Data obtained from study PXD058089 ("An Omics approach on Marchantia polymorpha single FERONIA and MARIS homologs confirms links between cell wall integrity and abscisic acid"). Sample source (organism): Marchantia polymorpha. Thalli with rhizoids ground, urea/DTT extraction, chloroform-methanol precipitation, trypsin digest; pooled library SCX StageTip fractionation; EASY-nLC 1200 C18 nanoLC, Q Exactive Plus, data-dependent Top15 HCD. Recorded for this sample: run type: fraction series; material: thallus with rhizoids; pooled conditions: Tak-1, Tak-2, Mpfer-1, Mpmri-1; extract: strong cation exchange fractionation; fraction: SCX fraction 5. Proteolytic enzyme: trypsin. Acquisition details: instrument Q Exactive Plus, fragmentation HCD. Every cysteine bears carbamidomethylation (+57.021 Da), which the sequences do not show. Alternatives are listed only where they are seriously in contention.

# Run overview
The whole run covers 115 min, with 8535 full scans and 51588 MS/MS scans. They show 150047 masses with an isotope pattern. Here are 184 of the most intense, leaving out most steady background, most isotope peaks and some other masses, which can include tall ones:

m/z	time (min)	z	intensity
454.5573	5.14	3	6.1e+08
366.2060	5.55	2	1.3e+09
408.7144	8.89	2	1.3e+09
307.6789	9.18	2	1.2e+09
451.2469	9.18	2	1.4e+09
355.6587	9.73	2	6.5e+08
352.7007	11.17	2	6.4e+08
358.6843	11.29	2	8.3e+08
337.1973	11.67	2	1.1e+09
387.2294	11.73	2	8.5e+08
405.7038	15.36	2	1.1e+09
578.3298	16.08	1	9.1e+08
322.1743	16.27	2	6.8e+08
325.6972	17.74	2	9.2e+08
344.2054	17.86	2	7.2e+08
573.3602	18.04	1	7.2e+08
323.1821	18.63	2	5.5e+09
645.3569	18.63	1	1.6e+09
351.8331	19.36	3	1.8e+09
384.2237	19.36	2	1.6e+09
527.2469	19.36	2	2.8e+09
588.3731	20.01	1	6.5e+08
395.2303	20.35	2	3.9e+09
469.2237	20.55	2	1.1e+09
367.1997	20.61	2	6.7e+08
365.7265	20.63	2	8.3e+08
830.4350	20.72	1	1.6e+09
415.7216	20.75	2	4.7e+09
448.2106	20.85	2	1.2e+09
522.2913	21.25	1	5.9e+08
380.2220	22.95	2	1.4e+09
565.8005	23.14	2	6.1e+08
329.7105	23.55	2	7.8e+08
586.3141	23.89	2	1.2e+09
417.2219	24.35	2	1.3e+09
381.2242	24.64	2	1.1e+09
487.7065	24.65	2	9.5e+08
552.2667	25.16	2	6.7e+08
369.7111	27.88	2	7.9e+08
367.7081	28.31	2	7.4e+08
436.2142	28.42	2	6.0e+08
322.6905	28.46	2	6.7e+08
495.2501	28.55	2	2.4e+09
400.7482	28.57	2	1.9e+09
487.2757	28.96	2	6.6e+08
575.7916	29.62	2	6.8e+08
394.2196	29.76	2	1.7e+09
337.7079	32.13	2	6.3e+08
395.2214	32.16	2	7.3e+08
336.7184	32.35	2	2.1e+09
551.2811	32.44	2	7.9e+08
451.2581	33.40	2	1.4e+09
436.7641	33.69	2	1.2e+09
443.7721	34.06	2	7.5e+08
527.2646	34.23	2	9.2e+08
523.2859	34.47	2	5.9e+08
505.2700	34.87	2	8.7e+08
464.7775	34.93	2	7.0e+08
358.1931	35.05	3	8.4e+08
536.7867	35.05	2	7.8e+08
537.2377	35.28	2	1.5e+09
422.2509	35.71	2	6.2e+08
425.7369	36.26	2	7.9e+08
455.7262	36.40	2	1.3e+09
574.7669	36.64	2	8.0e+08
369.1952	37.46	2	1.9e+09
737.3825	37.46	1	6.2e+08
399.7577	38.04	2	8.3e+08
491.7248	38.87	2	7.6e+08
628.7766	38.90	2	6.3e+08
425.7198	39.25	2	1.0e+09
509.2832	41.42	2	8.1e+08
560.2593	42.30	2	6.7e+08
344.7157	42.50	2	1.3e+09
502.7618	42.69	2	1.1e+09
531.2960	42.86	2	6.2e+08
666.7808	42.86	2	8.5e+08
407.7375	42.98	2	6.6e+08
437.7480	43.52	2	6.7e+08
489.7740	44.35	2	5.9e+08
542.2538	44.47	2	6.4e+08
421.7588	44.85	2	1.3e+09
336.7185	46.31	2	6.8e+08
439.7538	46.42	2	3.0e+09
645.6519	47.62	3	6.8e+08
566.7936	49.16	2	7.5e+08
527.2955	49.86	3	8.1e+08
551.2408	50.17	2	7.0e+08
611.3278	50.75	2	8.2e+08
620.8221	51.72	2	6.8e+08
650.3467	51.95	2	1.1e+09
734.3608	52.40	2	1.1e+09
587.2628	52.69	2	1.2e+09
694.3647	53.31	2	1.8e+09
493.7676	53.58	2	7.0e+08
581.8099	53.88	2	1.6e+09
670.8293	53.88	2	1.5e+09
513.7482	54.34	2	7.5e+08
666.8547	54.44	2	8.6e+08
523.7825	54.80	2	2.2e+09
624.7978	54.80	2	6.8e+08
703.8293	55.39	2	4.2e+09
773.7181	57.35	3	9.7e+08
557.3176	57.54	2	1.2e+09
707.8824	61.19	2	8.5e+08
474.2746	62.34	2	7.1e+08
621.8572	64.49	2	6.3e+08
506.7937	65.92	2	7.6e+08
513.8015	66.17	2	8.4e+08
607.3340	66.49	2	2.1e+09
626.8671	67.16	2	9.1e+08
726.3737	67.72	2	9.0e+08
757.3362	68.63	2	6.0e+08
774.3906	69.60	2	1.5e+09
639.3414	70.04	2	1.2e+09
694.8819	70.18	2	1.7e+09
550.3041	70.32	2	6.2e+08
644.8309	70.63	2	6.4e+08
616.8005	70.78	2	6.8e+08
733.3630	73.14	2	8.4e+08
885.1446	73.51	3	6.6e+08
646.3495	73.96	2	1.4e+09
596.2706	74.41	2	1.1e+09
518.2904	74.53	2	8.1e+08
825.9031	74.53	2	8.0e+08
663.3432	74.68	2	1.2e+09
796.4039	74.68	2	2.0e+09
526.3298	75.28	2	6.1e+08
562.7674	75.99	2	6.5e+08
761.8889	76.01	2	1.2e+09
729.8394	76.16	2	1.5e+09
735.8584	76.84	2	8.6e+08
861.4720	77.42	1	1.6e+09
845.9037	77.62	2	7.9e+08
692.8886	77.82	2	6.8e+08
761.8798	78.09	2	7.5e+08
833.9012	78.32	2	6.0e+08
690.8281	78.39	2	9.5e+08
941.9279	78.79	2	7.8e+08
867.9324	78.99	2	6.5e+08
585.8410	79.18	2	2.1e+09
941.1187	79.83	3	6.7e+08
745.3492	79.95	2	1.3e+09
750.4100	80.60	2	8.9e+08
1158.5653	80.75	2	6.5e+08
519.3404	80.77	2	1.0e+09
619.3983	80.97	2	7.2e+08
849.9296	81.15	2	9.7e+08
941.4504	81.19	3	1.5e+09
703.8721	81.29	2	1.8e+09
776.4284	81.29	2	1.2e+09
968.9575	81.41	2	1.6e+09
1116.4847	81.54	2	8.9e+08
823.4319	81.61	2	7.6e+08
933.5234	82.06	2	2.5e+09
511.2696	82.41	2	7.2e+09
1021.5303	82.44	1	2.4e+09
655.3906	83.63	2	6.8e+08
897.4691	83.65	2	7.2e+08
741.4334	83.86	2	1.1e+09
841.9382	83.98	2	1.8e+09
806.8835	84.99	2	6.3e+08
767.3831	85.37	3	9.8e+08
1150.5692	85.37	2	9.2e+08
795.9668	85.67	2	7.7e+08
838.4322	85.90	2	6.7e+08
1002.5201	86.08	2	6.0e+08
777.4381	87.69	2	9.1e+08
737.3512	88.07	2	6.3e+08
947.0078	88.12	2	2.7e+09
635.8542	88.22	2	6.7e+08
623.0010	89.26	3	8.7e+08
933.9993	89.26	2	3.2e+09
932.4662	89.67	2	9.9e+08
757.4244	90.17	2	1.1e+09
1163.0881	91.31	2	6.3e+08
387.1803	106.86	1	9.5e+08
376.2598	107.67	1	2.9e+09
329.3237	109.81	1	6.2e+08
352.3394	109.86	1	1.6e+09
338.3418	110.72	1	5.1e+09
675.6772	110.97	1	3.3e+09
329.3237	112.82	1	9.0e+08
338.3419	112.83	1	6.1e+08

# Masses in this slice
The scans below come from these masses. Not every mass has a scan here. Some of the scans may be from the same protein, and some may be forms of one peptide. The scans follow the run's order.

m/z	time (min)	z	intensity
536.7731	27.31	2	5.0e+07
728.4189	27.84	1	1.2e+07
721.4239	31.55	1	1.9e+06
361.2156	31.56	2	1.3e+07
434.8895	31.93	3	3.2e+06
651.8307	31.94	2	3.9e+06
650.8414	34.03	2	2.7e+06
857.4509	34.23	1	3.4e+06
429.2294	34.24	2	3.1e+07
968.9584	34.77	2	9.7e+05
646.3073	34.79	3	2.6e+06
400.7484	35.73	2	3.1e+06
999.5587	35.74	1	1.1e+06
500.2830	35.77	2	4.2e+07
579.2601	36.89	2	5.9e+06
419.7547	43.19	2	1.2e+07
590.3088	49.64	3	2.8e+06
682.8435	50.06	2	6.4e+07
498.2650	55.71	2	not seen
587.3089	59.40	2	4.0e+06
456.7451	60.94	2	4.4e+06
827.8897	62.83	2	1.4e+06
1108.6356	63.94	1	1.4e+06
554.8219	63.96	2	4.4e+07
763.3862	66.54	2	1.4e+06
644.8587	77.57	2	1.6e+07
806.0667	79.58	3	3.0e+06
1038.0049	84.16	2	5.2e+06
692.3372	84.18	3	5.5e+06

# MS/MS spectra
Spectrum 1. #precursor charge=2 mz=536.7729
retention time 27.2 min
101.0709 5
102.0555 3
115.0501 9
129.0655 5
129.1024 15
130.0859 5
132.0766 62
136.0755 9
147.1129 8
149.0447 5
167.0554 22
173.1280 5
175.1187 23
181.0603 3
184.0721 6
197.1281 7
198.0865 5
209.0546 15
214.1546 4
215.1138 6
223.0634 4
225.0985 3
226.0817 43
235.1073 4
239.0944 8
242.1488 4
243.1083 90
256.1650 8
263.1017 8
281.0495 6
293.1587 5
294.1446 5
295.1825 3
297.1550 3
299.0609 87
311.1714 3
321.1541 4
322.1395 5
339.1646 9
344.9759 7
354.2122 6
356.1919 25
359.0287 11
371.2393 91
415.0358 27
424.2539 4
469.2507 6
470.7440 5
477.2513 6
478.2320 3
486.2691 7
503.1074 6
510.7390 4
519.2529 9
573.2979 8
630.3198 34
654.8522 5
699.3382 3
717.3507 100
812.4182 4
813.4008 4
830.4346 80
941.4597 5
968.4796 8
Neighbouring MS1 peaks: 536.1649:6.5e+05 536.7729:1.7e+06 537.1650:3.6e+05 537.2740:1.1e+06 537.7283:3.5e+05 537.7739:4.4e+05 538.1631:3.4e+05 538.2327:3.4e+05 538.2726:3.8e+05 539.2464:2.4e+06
Suggested sequence: NQLSGSDPVR
Posterior probability: 0.99
Labelled peaks:
  101.0709 immonium Q
  175.1187 y1
  197.1281 PV internal
  214.1546 QL-CO internal
  215.1138 a2
  225.0985 b2-H2O
  226.0817 b2-NH3
  242.1488 QL internal
  243.1083 b2
  339.1646 b3-NH3
  354.2122 y3-NH3
  356.1919 b3
  371.2393 y3
  470.7440 y9-H2O(2+)
  486.2691 y4
  573.2979 y5
  630.3198 y6
  699.3382 y7-H2O
  717.3507 y7
  812.4182 y8-H2O
  813.4008 y8-NH3
  830.4346 y8
  941.4597 y9-NH3

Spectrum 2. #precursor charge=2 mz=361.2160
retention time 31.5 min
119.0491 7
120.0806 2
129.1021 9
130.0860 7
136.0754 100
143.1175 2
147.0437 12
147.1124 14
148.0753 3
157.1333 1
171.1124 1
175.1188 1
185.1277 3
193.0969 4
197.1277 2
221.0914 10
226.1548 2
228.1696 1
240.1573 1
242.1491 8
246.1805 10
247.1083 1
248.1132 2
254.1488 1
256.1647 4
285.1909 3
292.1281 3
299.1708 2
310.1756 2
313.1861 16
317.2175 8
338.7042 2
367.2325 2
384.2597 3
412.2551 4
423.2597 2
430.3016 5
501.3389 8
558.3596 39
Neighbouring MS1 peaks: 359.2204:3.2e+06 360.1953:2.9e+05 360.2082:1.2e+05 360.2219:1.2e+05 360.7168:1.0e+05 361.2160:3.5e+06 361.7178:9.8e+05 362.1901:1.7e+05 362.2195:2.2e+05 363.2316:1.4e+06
Suggested sequence: YGALAVK
Posterior probability: 0.99
Labelled peaks:
  129.1021 y1-H2O
  130.0860 y1-NH3
  136.0754 immonium Y
  143.1175 AV-CO internal
  147.1124 y1
  157.1333 AL-CO internal
  171.1124 AV internal
  185.1277 AL internal
  193.0969 a2
  221.0914 b2
  228.1696 y2-H2O
  242.1491 GAL internal
  246.1805 y2
  256.1647 ALA internal
  292.1281 b3
  313.1861 GALA internal
  317.2175 y3
  430.3016 y4
  501.3389 y5
  558.3596 y6

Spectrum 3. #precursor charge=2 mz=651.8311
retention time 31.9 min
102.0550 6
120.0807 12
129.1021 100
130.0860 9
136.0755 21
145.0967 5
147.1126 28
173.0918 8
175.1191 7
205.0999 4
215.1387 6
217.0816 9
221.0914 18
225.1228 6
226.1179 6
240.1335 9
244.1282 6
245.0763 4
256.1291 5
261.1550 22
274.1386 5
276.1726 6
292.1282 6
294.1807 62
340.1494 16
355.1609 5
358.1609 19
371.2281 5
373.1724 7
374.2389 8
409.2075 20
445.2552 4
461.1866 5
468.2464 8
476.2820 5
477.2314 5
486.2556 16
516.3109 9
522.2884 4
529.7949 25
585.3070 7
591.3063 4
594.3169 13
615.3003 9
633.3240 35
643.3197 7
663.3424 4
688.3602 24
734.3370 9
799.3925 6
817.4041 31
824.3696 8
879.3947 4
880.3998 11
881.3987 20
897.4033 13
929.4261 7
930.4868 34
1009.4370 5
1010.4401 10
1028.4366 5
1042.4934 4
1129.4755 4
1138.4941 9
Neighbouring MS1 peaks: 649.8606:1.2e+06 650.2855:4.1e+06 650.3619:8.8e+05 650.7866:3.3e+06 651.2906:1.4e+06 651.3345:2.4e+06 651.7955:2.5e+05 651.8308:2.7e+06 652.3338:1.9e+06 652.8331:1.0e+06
Suggested sequence: DEKLEGDAALNK
Posterior probability: 0.99
Labelled peaks:
  102.0550 immonium E
  129.1021 y1-H2O
  130.0860 y1-NH3
  147.1126 y1
  217.0816 a2
  244.1282 y2-NH3
  245.0763 b2
  261.1550 y2
  355.1609 b3-H2O
  371.2281 EKL internal
  373.1724 b3
  374.2389 y3
  409.2075 y8(2+)
  468.2464 b4-H2O
  486.2556 b4
  516.3109 y5
  529.7949 y10(2+)
  585.3070 y11-H2O(2+)
  594.3169 y11(2+)
  615.3003 b5
  643.3197 precursor-NH3(2+)
  688.3602 y7
  799.3925 y8-H2O
  817.4041 y8
  929.4261 b9
  930.4868 y9
Apparently also in the isolation window: YGAEGCADVTTR (2+, m/z 650.28): y1 175.1191, b2 221.0914, b3 292.1282, y4 476.2820, y5 591.3063, y8 879.3947

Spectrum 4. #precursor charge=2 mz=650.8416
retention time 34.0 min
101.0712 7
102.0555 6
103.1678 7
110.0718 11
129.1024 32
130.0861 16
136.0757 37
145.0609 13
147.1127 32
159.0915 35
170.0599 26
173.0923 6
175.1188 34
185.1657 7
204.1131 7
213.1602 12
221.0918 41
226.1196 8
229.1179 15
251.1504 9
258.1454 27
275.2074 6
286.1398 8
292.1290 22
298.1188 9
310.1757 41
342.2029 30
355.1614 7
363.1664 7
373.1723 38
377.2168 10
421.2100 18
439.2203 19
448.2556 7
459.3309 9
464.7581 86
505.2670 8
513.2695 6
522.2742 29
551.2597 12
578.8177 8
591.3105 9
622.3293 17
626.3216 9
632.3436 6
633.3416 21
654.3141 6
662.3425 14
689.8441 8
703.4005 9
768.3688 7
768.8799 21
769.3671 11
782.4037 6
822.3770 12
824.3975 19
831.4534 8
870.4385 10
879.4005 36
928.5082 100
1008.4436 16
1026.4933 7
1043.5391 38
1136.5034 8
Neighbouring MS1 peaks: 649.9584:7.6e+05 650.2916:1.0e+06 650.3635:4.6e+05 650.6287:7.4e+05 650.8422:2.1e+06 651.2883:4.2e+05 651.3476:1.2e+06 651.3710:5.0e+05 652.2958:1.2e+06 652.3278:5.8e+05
Suggested sequence: SGIDPQEDALKK
Posterior probability: 0.99
Labelled peaks:
  101.0712 immonium Q
  102.0555 immonium E
  129.1024 y1-H2O
  130.0861 y1-NH3
  145.0609 b2
  147.1127 y1
  258.1454 b3
  275.2074 y2
  286.1398 GID internal
  355.1614 b4-H2O
  373.1723 b4
  459.3309 y4
  464.7581 y8(2+)
  513.2695 y9-H2O(2+)
  522.2742 y9(2+)
  578.8177 y10(2+)
  654.3141 PQEDAL internal
  703.4005 y6
  831.4534 y7
  928.5082 y8
  1043.5391 y9
Apparently also in the isolation window: YGAEGCADVTTR (2+, m/z 650.29): y1 175.1188, b2 221.0918, b3 292.1290, y3 377.2168, y5 591.3105, y7 822.3770, y8 879.4005, y9 1008.4436, y11 1136.5034

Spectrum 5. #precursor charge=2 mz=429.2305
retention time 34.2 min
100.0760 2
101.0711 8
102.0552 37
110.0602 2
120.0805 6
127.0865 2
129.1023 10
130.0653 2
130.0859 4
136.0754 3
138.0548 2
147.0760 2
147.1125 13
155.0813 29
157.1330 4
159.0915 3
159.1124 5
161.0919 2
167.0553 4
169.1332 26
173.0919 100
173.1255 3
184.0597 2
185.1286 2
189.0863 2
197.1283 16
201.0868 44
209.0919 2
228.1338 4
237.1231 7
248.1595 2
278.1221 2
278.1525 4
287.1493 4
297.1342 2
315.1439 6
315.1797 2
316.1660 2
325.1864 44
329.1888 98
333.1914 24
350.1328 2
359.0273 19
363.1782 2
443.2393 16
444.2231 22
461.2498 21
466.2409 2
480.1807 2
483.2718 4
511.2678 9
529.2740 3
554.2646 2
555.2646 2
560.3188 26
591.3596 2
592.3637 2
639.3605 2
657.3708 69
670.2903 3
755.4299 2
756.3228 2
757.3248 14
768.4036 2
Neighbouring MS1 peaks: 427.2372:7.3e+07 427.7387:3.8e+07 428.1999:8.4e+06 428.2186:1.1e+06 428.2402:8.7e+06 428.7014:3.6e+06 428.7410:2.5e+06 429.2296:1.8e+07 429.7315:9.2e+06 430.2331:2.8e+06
Suggested sequence: AEPVQWK
Posterior probability: 0.95
Labelled peaks:
  101.0711 immonium Q
  102.0552 immonium E
  129.1023 y1-H2O
  130.0859 y1-NH3
  147.1125 y1
  159.0915 immonium W
  169.1332 PV-CO internal
  173.0919 a2
  197.1283 PV internal
  201.0868 b2
  228.1338 VQ internal
  287.1493 QW-CO internal
  315.1439 QW internal
  315.1797 y2-H2O
  316.1660 y2-NH3
  325.1864 PVQ internal
  329.1888 y5(2+)
  333.1914 y2
  443.2393 y3-H2O
  444.2231 y3-NH3
  461.2498 y3
  511.2678 PVQW internal
  560.3188 y4
  657.3708 y5
  768.4036 y6-H2O

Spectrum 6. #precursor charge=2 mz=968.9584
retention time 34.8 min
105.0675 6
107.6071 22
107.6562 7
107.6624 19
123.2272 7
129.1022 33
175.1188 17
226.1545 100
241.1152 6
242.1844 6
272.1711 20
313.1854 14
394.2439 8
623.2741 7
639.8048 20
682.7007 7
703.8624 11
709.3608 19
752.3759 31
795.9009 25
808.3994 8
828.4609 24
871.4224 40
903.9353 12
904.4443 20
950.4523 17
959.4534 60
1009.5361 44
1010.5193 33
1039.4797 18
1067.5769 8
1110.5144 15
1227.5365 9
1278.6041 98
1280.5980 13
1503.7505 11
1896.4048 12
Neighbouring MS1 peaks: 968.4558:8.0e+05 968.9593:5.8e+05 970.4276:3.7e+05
Suggested sequence: ESESPKPAAGASDASTFQR selected as M+1
Posterior probability: 0.99
Labelled peaks:
  175.1188 y1
  226.1545 PK internal
  313.1854 SPK internal
  394.2439 PKPA internal
  639.8048 y13(2+)
  709.3608 y6
  752.3759 y15(2+)
  795.9009 y16(2+)
  903.9353 y18(2+)
  904.4443 y18(2+) isotope
  959.4534 precursor-H2O(2+)
  1039.4797 y10
  1110.5144 y11
  1227.5365 b13
  1278.6041 y13
  1503.7505 y15

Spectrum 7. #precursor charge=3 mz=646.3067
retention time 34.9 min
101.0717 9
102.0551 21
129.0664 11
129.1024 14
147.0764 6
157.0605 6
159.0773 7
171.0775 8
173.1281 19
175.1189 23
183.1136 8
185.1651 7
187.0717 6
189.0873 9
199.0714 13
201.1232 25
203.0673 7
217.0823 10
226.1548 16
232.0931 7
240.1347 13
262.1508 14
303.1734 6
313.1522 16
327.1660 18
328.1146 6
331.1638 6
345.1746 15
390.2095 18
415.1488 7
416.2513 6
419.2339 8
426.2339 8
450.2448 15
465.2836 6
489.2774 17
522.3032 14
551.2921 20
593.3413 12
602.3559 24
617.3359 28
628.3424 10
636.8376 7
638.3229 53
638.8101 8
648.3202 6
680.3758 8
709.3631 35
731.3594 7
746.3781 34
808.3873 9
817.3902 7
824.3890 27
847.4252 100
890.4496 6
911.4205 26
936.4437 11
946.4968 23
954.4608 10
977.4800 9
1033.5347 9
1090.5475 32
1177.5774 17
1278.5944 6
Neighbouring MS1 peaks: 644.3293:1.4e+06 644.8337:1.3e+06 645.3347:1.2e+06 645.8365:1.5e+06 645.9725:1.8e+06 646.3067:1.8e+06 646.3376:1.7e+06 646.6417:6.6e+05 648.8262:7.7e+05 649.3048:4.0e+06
Suggested sequence: ESESPKPAAGASDASTFQR selected as M+1
Posterior probability: 0.99
Labelled peaks:
  101.0717 immonium Q
  102.0551 a1
  175.1189 y1
  189.0873 a2
  199.0714 b2-H2O
  217.0823 b2
  240.1347 PAA internal
  303.1734 y2
  328.1146 b3-H2O
  415.1488 b4-H2O
  450.2448 y3
  465.2836 PKPAA internal
  522.3032 PKPAAG internal
  551.2921 y4
  638.3229 y5
  709.3631 y6
  808.3873 b8-H2O
  824.3890 y7
  911.4205 y8
  936.4437 b10-H2O
  954.4608 b10
  1278.5944 y13

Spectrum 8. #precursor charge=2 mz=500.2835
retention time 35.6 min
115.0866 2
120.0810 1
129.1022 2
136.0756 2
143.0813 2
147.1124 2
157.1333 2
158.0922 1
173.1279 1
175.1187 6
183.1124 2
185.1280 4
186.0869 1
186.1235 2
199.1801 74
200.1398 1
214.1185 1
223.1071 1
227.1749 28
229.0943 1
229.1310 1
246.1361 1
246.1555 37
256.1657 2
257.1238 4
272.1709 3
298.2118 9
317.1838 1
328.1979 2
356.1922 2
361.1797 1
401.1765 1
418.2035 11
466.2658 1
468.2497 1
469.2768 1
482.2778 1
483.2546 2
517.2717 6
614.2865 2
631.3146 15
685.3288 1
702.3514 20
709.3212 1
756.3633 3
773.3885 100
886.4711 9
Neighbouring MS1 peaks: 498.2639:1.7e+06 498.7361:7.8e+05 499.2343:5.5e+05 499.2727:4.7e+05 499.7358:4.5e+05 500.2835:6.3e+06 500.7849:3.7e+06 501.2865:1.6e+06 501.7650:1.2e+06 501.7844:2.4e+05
Suggested sequence: IIAANVGDAR
Posterior probability: 0.99
Labelled peaks:
  115.0866 AA-CO internal
  143.0813 AA internal
  157.1333 IA-CO internal
  158.0922 y1-NH3
  175.1187 y1
  185.1280 IA internal
  186.0869 AN internal
  186.1235 NV-CO internal
  199.1801 a2
  214.1185 NV internal
  227.1749 b2
  229.1310 y2-NH3
  246.1555 y2
  256.1657 IAA internal
  257.1238 AAN internal
  298.2118 b3
  356.1922 AANV internal
  361.1797 y3
  401.1765 y4-NH3
  418.2035 y4
  466.2658 b5-NH3
  517.2717 y5
  614.2865 y6-NH3
  631.3146 y6
  685.3288 y7-NH3
  702.3514 y7
  756.3633 y8-NH3
  773.3885 y8
  886.4711 y9

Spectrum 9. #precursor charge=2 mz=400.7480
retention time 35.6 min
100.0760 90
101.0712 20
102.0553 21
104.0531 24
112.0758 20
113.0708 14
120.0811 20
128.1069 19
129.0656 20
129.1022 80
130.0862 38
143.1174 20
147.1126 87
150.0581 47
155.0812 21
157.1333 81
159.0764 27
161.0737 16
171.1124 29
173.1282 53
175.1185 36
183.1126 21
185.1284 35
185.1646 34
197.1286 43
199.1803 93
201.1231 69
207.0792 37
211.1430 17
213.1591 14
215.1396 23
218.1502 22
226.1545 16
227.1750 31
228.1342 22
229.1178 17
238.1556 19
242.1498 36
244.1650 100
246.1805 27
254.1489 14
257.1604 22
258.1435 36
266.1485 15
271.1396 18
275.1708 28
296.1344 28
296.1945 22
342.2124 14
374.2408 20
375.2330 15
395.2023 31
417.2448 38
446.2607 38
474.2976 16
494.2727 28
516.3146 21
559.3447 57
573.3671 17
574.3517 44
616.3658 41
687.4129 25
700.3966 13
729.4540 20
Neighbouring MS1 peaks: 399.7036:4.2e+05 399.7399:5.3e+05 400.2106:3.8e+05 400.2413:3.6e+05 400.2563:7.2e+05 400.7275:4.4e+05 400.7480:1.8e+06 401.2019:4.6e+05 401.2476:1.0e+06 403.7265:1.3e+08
Suggested sequence: AGLITTPK
Posterior probability: 0.90
Runners-up: QLLEVAK (confidence 0.05)
More than one peptide fits the precursor and some of the fragments.
Labelled peaks (top candidate):
  101.0712 a2
  129.0656 b2
  129.1022 y1-H2O
  130.0862 y1-NH3
  147.1126 y1
  226.1545 y2-H2O
  242.1498 b3
  244.1650 y2
  446.2607 y4
  559.3447 y5
  729.4540 y7

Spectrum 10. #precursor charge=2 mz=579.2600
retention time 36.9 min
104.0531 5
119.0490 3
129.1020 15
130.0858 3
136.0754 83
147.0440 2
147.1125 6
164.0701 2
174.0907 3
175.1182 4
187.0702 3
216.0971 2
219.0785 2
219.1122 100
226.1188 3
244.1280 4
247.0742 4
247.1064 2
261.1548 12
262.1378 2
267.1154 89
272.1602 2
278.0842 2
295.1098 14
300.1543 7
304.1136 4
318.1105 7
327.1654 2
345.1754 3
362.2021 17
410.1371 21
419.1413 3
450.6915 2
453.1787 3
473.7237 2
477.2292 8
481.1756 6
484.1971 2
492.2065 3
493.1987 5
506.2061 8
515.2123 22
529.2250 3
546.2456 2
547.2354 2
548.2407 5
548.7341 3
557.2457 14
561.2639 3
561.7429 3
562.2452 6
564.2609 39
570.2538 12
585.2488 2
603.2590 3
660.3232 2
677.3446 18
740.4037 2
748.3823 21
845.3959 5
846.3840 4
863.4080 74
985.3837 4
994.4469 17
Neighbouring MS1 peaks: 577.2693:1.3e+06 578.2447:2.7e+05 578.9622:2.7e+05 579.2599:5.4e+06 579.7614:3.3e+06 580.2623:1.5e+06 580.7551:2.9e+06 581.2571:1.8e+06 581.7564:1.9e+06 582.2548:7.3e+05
Suggested sequence: YMDAISDTNK
Posterior probability: 0.99
Labelled peaks:
  104.0531 immonium M
  129.1020 y1-H2O
  130.0858 y1-NH3
  136.0754 immonium Y
  147.1125 y1
  187.0702 DA internal
  216.0971 TN internal
  219.0785 MD-CO internal
  244.1280 y2-NH3
  247.0742 MD internal
  261.1548 y2
  267.1154 a2
  272.1602 AIS internal
  295.1098 b2
  300.1543 DAI internal
  304.1136 SDT internal
  318.1105 MDA internal
  345.1754 y3-NH3
  362.2021 y3
  410.1371 b3
  453.1787 a4
  477.2292 y4
  481.1756 b4
  546.2456 y5-H2O
  547.2354 y5-NH3
  564.2609 y5
  570.2538 precursor-H2O(2+)
  660.3232 y6-NH3
  677.3446 y6
  748.3823 y7
  845.3959 y8-H2O
  846.3840 y8-NH3
  863.4080 y8
  994.4469 y9

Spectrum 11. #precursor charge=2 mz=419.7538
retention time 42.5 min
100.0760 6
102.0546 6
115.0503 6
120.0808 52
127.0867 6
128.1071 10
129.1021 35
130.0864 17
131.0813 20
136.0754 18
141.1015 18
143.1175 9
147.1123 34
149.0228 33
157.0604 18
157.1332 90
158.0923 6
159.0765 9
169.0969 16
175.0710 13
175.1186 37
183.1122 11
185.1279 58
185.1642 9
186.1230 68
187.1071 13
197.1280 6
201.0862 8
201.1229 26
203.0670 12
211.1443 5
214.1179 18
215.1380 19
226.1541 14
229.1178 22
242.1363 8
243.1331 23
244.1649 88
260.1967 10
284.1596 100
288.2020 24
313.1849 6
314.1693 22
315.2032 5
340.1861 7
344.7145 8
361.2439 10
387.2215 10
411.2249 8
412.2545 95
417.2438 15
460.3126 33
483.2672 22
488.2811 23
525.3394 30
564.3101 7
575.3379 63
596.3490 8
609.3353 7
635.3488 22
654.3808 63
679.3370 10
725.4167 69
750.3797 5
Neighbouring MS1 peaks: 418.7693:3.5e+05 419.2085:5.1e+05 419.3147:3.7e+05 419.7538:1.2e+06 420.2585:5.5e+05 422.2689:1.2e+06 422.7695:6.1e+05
Suggested sequence: LAELPAPK
Posterior probability: 0.99
Labelled peaks:
  102.0546 immonium E
  129.1021 y1-H2O
  130.0864 y1-NH3
  147.1123 y1
  157.1332 a2
  185.1279 b2
  226.1541 y2-H2O
  244.1649 y2
  314.1693 b3
  315.2032 y3
  340.1861 ELP internal
  411.2249 AELP internal
  412.2545 y4
  525.3394 y5
  654.3808 y6
  725.4167 y7
Apparently also in the isolation window: SDFAELR (2+, m/z 419.21): y1 175.1186, b2 203.0670, y2 288.2020, y3 417.2438, y4 488.2811, y5 635.3488, y6 750.3797

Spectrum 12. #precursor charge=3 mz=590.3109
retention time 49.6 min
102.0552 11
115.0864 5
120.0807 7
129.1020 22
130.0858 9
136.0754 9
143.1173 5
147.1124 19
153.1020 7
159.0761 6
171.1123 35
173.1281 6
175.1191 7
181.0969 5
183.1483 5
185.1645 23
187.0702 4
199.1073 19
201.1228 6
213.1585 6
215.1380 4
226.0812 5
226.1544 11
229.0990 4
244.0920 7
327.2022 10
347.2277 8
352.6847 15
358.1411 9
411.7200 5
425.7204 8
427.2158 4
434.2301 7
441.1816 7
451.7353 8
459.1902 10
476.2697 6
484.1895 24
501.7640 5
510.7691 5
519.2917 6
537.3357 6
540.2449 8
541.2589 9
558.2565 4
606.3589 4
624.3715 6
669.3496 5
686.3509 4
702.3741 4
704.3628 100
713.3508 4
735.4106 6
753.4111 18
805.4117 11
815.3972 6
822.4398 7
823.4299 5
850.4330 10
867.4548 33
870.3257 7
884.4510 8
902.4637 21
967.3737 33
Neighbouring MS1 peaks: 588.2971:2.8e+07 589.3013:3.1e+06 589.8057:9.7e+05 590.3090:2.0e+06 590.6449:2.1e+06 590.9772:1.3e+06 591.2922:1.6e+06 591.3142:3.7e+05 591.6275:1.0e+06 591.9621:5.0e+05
Suggested sequence: TPKPLSENPTPMETVK
Posterior probability: 0.99
Labelled peaks:
  102.0552 immonium E
  129.1020 y1-H2O
  130.0858 y1-NH3
  147.1124 y1
  171.1123 a2
  173.1281 LS-CO internal
  181.0969 b2-H2O
  199.1073 b2
  201.1228 LS internal
  226.0812 EN-H2O internal
  226.1544 PK internal
  229.0990 PM internal
  244.0920 EN internal
  327.2022 b3
  347.2277 y3
  352.6847 y6(2+)
  358.1411 PME internal
  425.7204 b8-NH3(2+)
  427.2158 PLSE internal
  434.2301 b8(2+)
  451.7353 y8(2+)
  459.1902 TPME internal
  476.2697 y4
  537.3357 b5
  541.2589 PLSEN internal
  558.2565 PMETV internal
  606.3589 b6-H2O
  624.3715 b6
  686.3509 y6-H2O
  704.3628 y6
  713.3508 y13-NH3(2+)
  753.4111 b7
  805.4117 y7
  850.4330 b8-NH3
  867.4548 b8
  884.4510 y8-H2O
  902.4637 y8

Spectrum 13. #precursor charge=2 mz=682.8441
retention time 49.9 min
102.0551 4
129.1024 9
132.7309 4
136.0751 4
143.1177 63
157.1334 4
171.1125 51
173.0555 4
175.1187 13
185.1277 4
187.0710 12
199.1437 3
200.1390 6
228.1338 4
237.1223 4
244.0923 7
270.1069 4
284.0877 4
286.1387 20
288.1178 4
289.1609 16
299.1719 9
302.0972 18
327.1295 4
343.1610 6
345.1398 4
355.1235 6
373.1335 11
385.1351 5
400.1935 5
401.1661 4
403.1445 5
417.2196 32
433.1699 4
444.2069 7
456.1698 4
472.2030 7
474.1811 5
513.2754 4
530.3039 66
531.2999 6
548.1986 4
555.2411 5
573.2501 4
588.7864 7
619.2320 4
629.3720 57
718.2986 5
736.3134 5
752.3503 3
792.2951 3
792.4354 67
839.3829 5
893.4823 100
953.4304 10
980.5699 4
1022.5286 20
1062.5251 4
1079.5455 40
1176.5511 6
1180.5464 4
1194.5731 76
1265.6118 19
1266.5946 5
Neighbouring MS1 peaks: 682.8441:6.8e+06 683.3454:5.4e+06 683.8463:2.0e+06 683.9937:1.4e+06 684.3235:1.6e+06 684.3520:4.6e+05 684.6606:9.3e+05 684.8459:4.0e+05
Suggested sequence: VADGETYVLQNR
Posterior probability: 0.99
Labelled peaks:
  102.0551 immonium E
  136.0751 immonium Y
  143.1177 a2
  171.1125 b2
  173.0555 DG internal
  175.1187 y1
  187.0710 AD internal
  244.0923 ADG internal
  270.1069 GET-H2O internal
  284.0877 DGE-H2O internal
  286.1387 b3
  288.1178 GET internal
  289.1609 y2
  302.0972 DGE internal
  343.1610 b4
  373.1335 ADGE internal
  400.1935 y3-NH3
  403.1445 DGET internal
  417.2196 y3
  444.2069 a5
  472.2030 b5
  513.2754 y4-NH3
  530.3039 y4
  555.2411 b6-H2O
  573.2501 b6
  588.7864 y10-H2O(2+)
  629.3720 y5
  718.2986 b7-H2O
  736.3134 b7
  792.4354 y6
  893.4823 y7
  1022.5286 y8
  1062.5251 y9-NH3
  1079.5455 y9
  1194.5731 y10
  1265.6118 y11

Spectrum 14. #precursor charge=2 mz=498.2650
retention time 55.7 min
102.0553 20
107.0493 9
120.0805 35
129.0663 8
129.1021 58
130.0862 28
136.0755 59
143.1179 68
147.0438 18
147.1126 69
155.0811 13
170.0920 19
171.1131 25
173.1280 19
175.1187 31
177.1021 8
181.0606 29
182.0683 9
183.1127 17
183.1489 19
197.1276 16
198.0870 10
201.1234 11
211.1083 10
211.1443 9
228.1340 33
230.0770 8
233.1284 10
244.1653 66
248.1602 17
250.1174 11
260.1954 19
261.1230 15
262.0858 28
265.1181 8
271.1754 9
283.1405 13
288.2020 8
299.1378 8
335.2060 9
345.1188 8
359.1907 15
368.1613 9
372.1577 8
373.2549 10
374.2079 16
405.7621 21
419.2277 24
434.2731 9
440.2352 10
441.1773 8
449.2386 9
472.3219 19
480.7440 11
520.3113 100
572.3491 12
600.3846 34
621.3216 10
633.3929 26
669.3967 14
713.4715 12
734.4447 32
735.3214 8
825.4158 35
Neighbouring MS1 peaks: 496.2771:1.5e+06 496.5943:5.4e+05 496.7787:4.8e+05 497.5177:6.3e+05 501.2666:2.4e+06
Suggested sequence: NM(+15.99)TLPYLK
Posterior probability: 0.99
Labelled peaks:
  129.1021 y1-H2O
  130.0862 y1-NH3
  136.0755 immonium Y
  147.1126 y1
  198.0870 b2-CH4SO
  260.1954 y2
  262.0858 b2
  345.1188 b3-H2O
  374.2079 LPY internal
  520.3113 y4
  633.3929 y5
  734.4447 y6

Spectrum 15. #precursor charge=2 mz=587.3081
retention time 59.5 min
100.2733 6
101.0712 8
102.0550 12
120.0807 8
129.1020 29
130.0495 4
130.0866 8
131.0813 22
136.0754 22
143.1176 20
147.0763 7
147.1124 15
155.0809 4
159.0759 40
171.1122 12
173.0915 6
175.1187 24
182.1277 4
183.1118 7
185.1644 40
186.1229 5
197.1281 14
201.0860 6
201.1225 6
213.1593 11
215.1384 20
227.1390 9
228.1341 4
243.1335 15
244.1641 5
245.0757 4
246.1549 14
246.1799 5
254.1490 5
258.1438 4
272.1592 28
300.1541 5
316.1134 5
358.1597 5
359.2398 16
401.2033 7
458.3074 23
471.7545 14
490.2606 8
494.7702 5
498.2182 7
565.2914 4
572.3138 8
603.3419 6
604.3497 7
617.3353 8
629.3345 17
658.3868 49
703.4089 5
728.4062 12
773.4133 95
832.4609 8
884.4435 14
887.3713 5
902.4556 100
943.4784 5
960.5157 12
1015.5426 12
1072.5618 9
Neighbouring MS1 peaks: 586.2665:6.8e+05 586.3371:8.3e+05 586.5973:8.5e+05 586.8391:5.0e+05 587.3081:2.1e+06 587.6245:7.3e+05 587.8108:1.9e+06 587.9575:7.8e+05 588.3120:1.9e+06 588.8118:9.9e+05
Suggested sequence: TGLEDAEVIAR
Posterior probability: 0.99
Labelled peaks:
  102.0550 immonium E
  131.0813 a2
  143.1176 GL-CO internal
  159.0759 b2
  171.1122 GL internal
  173.0915 AE-CO internal
  175.1187 y1
  185.1644 VI-CO internal
  201.0860 AE internal
  213.1593 VI internal
  215.1384 LE-CO internal
  243.1335 LE internal
  244.1641 a3
  245.0757 ED internal
  246.1549 y2
  254.1490 b3-H2O
  272.1592 b3
  300.1541 GLE internal
  316.1134 EDA internal
  358.1597 LED internal
  359.2398 y3
  401.2033 b4
  458.3074 y4
  498.2182 b5-H2O
  658.3868 y6
  773.4133 y7
  884.4435 y8-H2O
  902.4556 y8
  1015.5426 y9
  1072.5618 y10

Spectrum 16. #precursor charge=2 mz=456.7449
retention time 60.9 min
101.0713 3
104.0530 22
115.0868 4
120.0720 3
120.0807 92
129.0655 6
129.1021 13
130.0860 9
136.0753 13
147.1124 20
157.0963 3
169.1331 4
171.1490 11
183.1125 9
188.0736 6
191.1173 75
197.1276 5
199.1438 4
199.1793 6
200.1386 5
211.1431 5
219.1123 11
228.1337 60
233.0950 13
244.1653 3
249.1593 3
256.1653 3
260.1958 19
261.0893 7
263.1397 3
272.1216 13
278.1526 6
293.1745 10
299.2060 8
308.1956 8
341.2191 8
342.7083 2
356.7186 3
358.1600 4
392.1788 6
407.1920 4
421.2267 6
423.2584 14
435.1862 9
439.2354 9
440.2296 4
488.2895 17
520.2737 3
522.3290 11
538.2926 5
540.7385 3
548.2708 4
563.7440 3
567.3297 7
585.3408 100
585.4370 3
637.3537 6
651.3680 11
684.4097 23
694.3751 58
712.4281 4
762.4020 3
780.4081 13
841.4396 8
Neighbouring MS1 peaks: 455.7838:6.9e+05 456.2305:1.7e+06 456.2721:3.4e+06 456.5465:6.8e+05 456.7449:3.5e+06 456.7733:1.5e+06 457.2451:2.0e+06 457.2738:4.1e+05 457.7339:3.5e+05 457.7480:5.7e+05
Suggested sequence: AFGDVYLK
Posterior probability: 0.99
Labelled peaks:
  120.0807 immonium F
  129.1021 y1-H2O
  130.0860 y1-NH3
  136.0753 immonium Y
  147.1124 y1
  191.1173 a2
  219.1123 b2
  260.1958 y2
  263.1397 VY internal
  272.1216 GDV internal
  421.2267 y7(2+)
  423.2584 y3
  435.1862 GDVY internal
  522.3290 y4
  637.3537 y5
  694.3751 y6
  841.4396 y7
Apparently also in the isolation window: AGVVPPLMK (2+, m/z 456.27): b2 129.0655, b3 228.1337, y2 278.1526, y4 488.2895, y5 585.3408, y6 684.4097

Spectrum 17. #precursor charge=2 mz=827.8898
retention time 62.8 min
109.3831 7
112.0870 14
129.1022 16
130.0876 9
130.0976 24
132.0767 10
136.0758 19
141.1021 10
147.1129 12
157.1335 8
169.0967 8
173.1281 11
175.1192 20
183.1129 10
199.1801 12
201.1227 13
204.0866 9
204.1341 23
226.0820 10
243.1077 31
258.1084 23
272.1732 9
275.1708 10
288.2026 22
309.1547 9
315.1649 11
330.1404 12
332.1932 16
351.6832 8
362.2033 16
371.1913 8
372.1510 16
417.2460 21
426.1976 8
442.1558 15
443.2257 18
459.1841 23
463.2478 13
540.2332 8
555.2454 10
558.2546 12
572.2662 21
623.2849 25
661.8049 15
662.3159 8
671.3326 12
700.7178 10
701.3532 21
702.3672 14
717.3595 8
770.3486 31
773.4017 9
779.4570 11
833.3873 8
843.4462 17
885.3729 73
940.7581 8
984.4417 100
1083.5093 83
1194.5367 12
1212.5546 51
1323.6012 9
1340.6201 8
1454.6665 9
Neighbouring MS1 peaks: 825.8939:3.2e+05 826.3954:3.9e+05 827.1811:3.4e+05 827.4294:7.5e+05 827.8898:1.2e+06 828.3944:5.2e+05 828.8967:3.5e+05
Suggested sequence: ISNQEVVDFCTSAGK
Posterior probability: 0.99
Labelled peaks:
  129.1022 y1-H2O
  130.0876 y1-NH3
  147.1129 y1
  173.1281 a2
  183.1129 b2-H2O
  201.1227 b2
  204.1341 y2
  243.1077 NQ internal
  258.1084 QE internal
  275.1708 y3
  315.1649 b3
  330.1404 SNQ internal
  362.2033 y4
  372.1510 NQE internal
  426.1976 b4-NH3
  443.2257 b4
  459.1841 SNQE internal
  463.2478 y5
  555.2454 b5-NH3
  572.2662 b5
  623.2849 y6
  661.8049 y12-H2O(2+)
  671.3326 b6
  770.3486 y7
  885.3729 y8
  984.4417 y9
  1083.5093 y10
  1194.5367 y11-H2O
  1212.5546 y11
  1323.6012 y12-NH3
  1340.6201 y12
  1454.6665 y13

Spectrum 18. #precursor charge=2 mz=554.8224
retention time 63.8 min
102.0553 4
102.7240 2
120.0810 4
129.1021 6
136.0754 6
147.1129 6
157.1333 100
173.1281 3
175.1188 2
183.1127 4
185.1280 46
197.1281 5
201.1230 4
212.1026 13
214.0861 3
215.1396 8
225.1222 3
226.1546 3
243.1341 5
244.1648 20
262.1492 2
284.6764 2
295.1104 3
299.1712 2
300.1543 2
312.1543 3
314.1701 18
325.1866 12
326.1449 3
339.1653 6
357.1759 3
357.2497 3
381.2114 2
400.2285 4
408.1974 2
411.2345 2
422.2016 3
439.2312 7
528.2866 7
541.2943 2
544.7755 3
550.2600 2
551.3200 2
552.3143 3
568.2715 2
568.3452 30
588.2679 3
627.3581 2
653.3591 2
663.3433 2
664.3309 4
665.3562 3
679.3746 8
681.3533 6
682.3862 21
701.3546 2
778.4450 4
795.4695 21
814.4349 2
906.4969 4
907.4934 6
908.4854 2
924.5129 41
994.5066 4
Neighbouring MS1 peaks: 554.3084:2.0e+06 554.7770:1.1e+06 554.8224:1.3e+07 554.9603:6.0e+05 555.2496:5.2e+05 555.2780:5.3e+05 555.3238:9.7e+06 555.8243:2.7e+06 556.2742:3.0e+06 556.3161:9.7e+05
Suggested sequence: AIELNPNLPK
Posterior probability: 0.99
Labelled peaks:
  102.0553 immonium E
  129.1021 y1-H2O
  147.1129 y1
  157.1333 a2
  185.1280 b2
  212.1026 NP internal
  215.1396 IE-CO internal
  225.1222 IE-H2O internal
  226.1546 y2-H2O
  243.1341 IE internal
  244.1648 y2
  284.6764 y5(2+)
  314.1701 b3
  325.1866 LNP internal
  326.1449 NPN internal
  339.1653 ELN-H2O internal
  357.1759 ELN internal
  357.2497 y3
  439.2312 LNPN internal
  541.2943 b5
  551.3200 y5-NH3
  568.3452 y5
  665.3562 y6-NH3
  682.3862 y6
  778.4450 y7-NH3
  795.4695 y7
  906.4969 y8-H2O
  907.4934 y8-NH3
  924.5129 y8

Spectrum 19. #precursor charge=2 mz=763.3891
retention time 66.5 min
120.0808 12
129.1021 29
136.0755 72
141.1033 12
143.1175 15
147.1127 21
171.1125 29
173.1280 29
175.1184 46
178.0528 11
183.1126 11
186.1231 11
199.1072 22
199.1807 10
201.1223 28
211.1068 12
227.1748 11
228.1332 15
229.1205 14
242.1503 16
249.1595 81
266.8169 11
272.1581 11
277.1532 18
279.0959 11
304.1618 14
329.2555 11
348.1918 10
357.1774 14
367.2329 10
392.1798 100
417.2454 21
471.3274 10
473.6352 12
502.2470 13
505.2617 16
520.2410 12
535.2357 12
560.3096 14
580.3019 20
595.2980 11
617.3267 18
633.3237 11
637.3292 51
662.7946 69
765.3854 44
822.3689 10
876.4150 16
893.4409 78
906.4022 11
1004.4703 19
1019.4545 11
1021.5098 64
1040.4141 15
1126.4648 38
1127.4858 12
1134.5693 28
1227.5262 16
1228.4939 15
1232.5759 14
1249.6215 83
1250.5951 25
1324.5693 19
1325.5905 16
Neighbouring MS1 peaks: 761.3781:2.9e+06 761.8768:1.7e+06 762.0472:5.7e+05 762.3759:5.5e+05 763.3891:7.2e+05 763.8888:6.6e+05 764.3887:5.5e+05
Suggested sequence: LYDLQQQGYIER
Posterior probability: 0.99
Labelled peaks:
  136.0755 immonium Y
  175.1184 y1
  242.1503 LQ internal
  249.1595 a2
  277.1532 b2
  279.0959 YD internal
  304.1618 y2
  357.1774 DLQ internal
  392.1798 b3
  417.2454 y3
  502.2470 y8-H2O(2+)
  505.2617 b4
  520.2410 YDLQ internal
  580.3019 y4
  633.3237 b5
  637.3292 y5
  765.3854 y6
  876.4150 y7-NH3
  893.4409 y7
  1004.4703 y8-NH3
  1021.5098 y8
  1134.5693 y9
  1232.5759 y10-NH3
  1249.6215 y10

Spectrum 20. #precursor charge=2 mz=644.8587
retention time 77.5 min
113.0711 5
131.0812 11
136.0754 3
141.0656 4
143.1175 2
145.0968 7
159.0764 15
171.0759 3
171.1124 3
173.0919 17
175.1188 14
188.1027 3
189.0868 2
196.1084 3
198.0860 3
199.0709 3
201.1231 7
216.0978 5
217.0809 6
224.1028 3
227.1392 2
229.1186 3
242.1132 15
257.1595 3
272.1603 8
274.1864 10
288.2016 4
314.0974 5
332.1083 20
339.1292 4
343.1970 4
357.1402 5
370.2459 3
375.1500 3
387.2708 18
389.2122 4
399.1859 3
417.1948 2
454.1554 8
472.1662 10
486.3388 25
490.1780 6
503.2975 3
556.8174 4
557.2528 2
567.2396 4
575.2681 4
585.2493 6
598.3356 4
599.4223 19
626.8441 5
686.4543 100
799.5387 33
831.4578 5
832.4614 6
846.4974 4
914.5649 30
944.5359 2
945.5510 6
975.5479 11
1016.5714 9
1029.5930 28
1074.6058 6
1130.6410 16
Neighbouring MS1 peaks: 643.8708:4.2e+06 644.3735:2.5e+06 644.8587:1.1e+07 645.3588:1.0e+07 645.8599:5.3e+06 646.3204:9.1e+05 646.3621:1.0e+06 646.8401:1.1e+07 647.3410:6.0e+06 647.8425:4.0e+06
Suggested sequence: GTTDDISIVIVR
Posterior probability: 0.99
Labelled peaks:
  131.0812 a2
  141.0656 b2-H2O
  159.0764 b2
  175.1188 y1
  189.0868 TD-CO internal
  199.0709 TD-H2O internal
  201.1231 IS internal
  217.0809 TD internal
  229.1186 DI internal
  242.1132 b3-H2O
  257.1595 y2-NH3
  274.1864 y2
  314.0974 TDD-H2O internal
  332.1083 TDD internal
  357.1402 b4-H2O
  370.2459 y3-NH3
  375.1500 b4
  387.2708 y3
  472.1662 b5-H2O
  486.3388 y4
  490.1780 b5
  556.8174 y10-H2O(2+)
  585.2493 b6-H2O
  599.4223 y5
  686.4543 y6
  799.5387 y7
  914.5649 y8
  1029.5930 y9
  1130.6410 y10

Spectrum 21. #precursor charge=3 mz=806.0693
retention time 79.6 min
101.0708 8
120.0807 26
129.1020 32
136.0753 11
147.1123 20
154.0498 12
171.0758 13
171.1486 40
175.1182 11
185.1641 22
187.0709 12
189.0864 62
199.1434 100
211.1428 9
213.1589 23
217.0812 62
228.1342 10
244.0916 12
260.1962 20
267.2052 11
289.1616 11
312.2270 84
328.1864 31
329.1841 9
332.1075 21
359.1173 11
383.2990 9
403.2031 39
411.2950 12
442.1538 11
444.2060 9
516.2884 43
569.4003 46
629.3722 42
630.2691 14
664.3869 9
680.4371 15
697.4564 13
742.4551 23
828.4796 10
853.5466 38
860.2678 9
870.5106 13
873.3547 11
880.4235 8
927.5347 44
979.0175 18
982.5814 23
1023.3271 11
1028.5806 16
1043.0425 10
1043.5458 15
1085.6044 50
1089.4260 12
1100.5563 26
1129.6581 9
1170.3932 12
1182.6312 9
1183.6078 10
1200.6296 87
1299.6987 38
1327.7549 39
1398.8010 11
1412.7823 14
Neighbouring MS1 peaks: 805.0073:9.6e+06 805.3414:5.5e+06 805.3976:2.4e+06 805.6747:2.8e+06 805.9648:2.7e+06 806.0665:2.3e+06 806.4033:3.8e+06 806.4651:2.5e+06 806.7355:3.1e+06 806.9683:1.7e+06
Suggested sequence: SEDGADADEKAPTFEGVQPLVLK
Posterior probability: 0.99
Labelled peaks:
  101.0708 immonium Q
  120.0807 immonium F
  129.1020 y1-H2O
  147.1123 y1
  189.0864 a2
  217.0812 b2
  244.0916 DGA internal
  260.1962 y2
  332.1075 b3
  359.1173 DGAD internal
  442.1538 b5-H2O
  444.2060 ADEK internal
  569.4003 y5
  664.3869 y12(2+)
  680.4371 y6-NH3
  697.4564 y6
  853.5466 y8
  979.0175 y18(2+)
  982.5814 y9
  1043.0425 y20(2+)
  1043.5458 y20(2+) isotope
  1089.4260 b11
  1100.5563 y21(2+)
  1129.6581 y10
  1327.7549 y12
  1398.8010 y13
Apparently also in the isolation window: VVLVDGTGQIIINNR (2+, m/z 805.96): y1 175.1182, b2 199.1434, y2 289.1616, b3 312.2270, y3 403.2031, b4 411.2950, y4 516.2884, y5 629.3722, y6 742.4551, y7 870.5106, y8 927.5347, y9 1028.5806, y10 1085.6044, y11 1200.6296, y12 1299.6987, y13 1412.7823

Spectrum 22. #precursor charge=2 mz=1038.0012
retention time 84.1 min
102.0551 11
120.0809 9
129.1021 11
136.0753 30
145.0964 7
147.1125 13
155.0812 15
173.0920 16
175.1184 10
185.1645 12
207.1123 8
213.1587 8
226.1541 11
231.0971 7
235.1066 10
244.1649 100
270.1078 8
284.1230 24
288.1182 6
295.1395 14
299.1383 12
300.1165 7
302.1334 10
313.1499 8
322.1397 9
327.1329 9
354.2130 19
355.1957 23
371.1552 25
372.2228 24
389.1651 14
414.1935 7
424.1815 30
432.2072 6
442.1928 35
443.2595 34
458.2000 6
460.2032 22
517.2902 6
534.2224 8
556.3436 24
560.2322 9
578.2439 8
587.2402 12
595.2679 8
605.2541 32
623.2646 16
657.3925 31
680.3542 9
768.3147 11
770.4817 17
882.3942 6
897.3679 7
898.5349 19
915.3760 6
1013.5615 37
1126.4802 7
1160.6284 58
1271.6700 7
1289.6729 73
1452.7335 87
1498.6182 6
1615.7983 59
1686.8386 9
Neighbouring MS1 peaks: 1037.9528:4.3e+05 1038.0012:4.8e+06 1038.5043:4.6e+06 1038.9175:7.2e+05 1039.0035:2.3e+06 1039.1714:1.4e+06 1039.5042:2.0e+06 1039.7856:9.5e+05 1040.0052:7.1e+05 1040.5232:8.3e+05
Suggested sequence: ATESAYYEFDQLTLAQPK
Posterior probability: 0.99
Labelled peaks:
  102.0551 immonium E
  120.0809 immonium F
  129.1021 y1-H2O
  136.0753 immonium Y
  145.0964 a2
  147.1125 y1
  155.0812 b2-H2O
  173.0920 b2
  207.1123 AY-CO internal
  226.1541 y2-H2O
  231.0971 TE internal
  235.1066 AY internal
  244.1649 y2
  270.1078 ESA-H2O internal
  284.1230 b3-H2O
  288.1182 ESA internal
  299.1383 YY-CO internal
  302.1334 b3
  322.1397 SAY internal
  327.1329 YY internal
  354.2130 y3-H2O
  355.1957 y3-NH3
  371.1552 b4-H2O
  372.2228 y3
  389.1651 b4
  432.2072 a5
  442.1928 b5-H2O
  443.2595 y4
  460.2032 b5
  556.3436 y5
  595.2679 a6
  605.2541 b6-H2O
  623.2646 b6
  657.3925 y6
  768.3147 b7-H2O
  770.4817 y7
  897.3679 b8-H2O
  898.5349 y8
  915.3760 b8
  1013.5615 y9
  1160.6284 y10
  1271.6700 y11-H2O
  1289.6729 y11
  1452.7335 y12
  1615.7983 y13
  1686.8386 y14

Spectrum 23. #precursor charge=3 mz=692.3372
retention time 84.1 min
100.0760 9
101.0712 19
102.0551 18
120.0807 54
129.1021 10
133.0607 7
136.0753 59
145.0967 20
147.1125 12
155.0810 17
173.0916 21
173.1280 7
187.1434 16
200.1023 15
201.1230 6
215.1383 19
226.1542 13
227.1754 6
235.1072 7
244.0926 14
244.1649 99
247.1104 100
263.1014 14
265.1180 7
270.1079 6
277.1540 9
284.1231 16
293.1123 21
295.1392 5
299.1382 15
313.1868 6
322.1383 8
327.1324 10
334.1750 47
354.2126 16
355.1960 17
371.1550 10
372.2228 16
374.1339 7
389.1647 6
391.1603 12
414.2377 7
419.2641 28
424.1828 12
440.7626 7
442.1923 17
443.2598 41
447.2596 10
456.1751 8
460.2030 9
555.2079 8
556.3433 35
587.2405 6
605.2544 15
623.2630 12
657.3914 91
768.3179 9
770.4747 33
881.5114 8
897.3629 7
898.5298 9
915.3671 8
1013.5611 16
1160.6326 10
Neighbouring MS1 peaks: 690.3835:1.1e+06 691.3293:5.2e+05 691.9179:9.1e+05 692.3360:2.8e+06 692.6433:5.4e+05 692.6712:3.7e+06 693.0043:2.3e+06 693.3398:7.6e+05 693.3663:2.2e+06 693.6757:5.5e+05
Same neutral mass as scan 22, in a different charge state and at about the same time. Shared peaks include scan 22's y3, y4, y5, y6, y7, y8, y9 and y10.
Suggested sequence: ATESAYYEFDQLTLAQPK
Posterior probability: 0.99
Labelled peaks:
  101.0712 immonium Q
  102.0551 immonium E
  120.0807 immonium F
  129.1021 y1-H2O
  136.0753 immonium Y
  145.0967 a2
  147.1125 y1
  155.0810 b2-H2O
  173.0916 b2
  187.1434 LT-CO internal
  200.1023 AQ internal
  215.1383 LT internal
  226.1542 y2-H2O
  235.1072 AY internal
  244.0926 DQ internal
  244.1649 y2
  263.1014 FD internal
  265.1180 YE-CO internal
  284.1231 b3-H2O
  293.1123 YE internal
  299.1382 YY-CO internal
  313.1868 LAQ internal
  322.1383 SAY internal
  327.1324 YY internal
  354.2126 y3-H2O
  355.1960 y3-NH3
  371.1550 b4-H2O
  372.2228 y3
  389.1647 b4
  391.1603 FDQ internal
  440.7626 y8-H2O(2+)
  442.1923 b5-H2O
  443.2598 y4
  456.1751 YYE internal
  460.2030 b5
  555.2079 YEFD internal
  556.3433 y5
  605.2544 b6-H2O
  623.2630 b6
  657.3914 y6
  768.3179 b7-H2O
  770.4747 y7
  881.5114 y8-NH3
  897.3629 b8-H2O
  898.5298 y8
  915.3671 b8
  1013.5611 y9
  1160.6326 y10

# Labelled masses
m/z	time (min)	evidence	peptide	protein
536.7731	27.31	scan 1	NQLSGSDPVR	protein-serine/threonine phosphatase (A0AAF6BVH8)
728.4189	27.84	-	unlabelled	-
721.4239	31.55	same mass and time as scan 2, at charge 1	YGALAVK	protein-serine/threonine phosphatase (A0AAF6BVH8)
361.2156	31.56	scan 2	YGALAVK	protein-serine/threonine phosphatase (A0AAF6BVH8)
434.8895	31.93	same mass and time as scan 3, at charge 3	DEKLEGDAALNK	Uncharacterized protein (A0A176WGM4)
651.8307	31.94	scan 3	DEKLEGDAALNK	Uncharacterized protein (A0A176WGM4)
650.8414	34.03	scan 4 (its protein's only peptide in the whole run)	SGIDPQEDALKK	Oxidoreductase (A0AAF6BB03) (rests on one peptide)
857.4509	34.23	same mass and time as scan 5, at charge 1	AEPVQWK	Uncharacterized protein (A0A176WGM4)
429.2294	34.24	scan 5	AEPVQWK	Uncharacterized protein (A0A176WGM4)
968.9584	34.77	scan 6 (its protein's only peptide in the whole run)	ESESPKPAAGASDASTFQR selected as M+1	Cell morphogenesis protein N-terminal domain-containing protein (A0AAF6BEE9) (rests on one peptide)
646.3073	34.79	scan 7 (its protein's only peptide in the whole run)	ESESPKPAAGASDASTFQR selected as M+1	Cell morphogenesis protein N-terminal domain-containing protein (A0AAF6BEE9) (rests on one peptide)
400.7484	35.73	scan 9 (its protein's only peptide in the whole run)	AGLITTPK	RNA polymerase II transcription factor B subunit 2 (A0A176W2Z2) (rests on one peptide)
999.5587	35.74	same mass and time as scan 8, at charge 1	IIAANVGDAR	protein-serine/threonine phosphatase (A0AAF6BVH8)
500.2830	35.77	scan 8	IIAANVGDAR	protein-serine/threonine phosphatase (A0AAF6BVH8)
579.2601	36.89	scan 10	YMDAISDTNK	Uncharacterized protein (A0A176WGM4)
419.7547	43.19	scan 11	LAELPAPK	Uncharacterized protein (A0A176WGM4)
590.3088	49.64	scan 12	TPKPLSENPTPMETVK	Uncharacterized protein (A0A176WGM4)
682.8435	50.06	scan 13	VADGETYVLQNR	Uncharacterized protein (A0A176WGM4)
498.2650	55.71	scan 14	NM(+15.99)TLPYLK	EF-hand domain-containing protein (A0A2R6XGL4)
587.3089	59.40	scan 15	TGLEDAEVIAR	EF-hand domain-containing protein (A0A2R6XGL4)
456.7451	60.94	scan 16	AFGDVYLK	protein-serine/threonine phosphatase (A0AAF6BVH8)
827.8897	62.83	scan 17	ISNQEVVDFCTSAGK	protein-serine/threonine phosphatase (A0AAF6BVH8)
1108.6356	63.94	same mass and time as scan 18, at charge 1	AIELNPNLPK	Uncharacterized protein (A0A176WGM4)
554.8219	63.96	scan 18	AIELNPNLPK	Uncharacterized protein (A0A176WGM4)
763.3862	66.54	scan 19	LYDLQQQGYIER	EF-hand domain-containing protein (A0A2R6XGL4)
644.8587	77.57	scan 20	GTTDDISIVIVR	protein-serine/threonine phosphatase (A0AAF6BVH8)
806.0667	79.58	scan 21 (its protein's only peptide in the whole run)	SEDGADADEKAPTFEGVQPLVLK	Cell morphogenesis protein N-terminal domain-containing protein (A0AAF6BEE9) (rests on one peptide)
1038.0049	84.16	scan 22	ATESAYYEFDQLTLAQPK	protein-serine/threonine phosphatase (A0AAF6BVH8)
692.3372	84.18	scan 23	ATESAYYEFDQLTLAQPK	protein-serine/threonine phosphatase (A0AAF6BVH8)

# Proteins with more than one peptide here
- Scans 1, 2, 8, 16, 17, 20, 22 and 23: 7 peptides of protein-serine/threonine phosphatase (Mp_7g02800, A0AAF6BVH8). These scans cover residues 64-70, 120-147, 182-191, 248-255, 300-314 and 333-344 of its 346 residues.
- Scans 3, 5, 10, 11, 12, 13 and 18: 7 peptides of Uncharacterized protein (AXG93_3017s1510, A0A176WGM4). These scans cover residues 52-71, 131-146, 221-232, 258-264, 272-279 and 311-322 of its 378 residues.
- Scans 6, 7 and 21: 2 peptides of Cell morphogenesis protein N-terminal domain-containing protein (Mp_5g03120, A0AAF6BEE9). These scans cover residues 71-89 and 1887-1909 of its 2239 residues.
- Scans 14, 15 and 19: 3 peptides of EF-hand domain-containing protein (MARPO_0015s0061, A0A2R6XGL4). These scans cover residues 32-42, 135-146 and 206-213 of its 232 residues.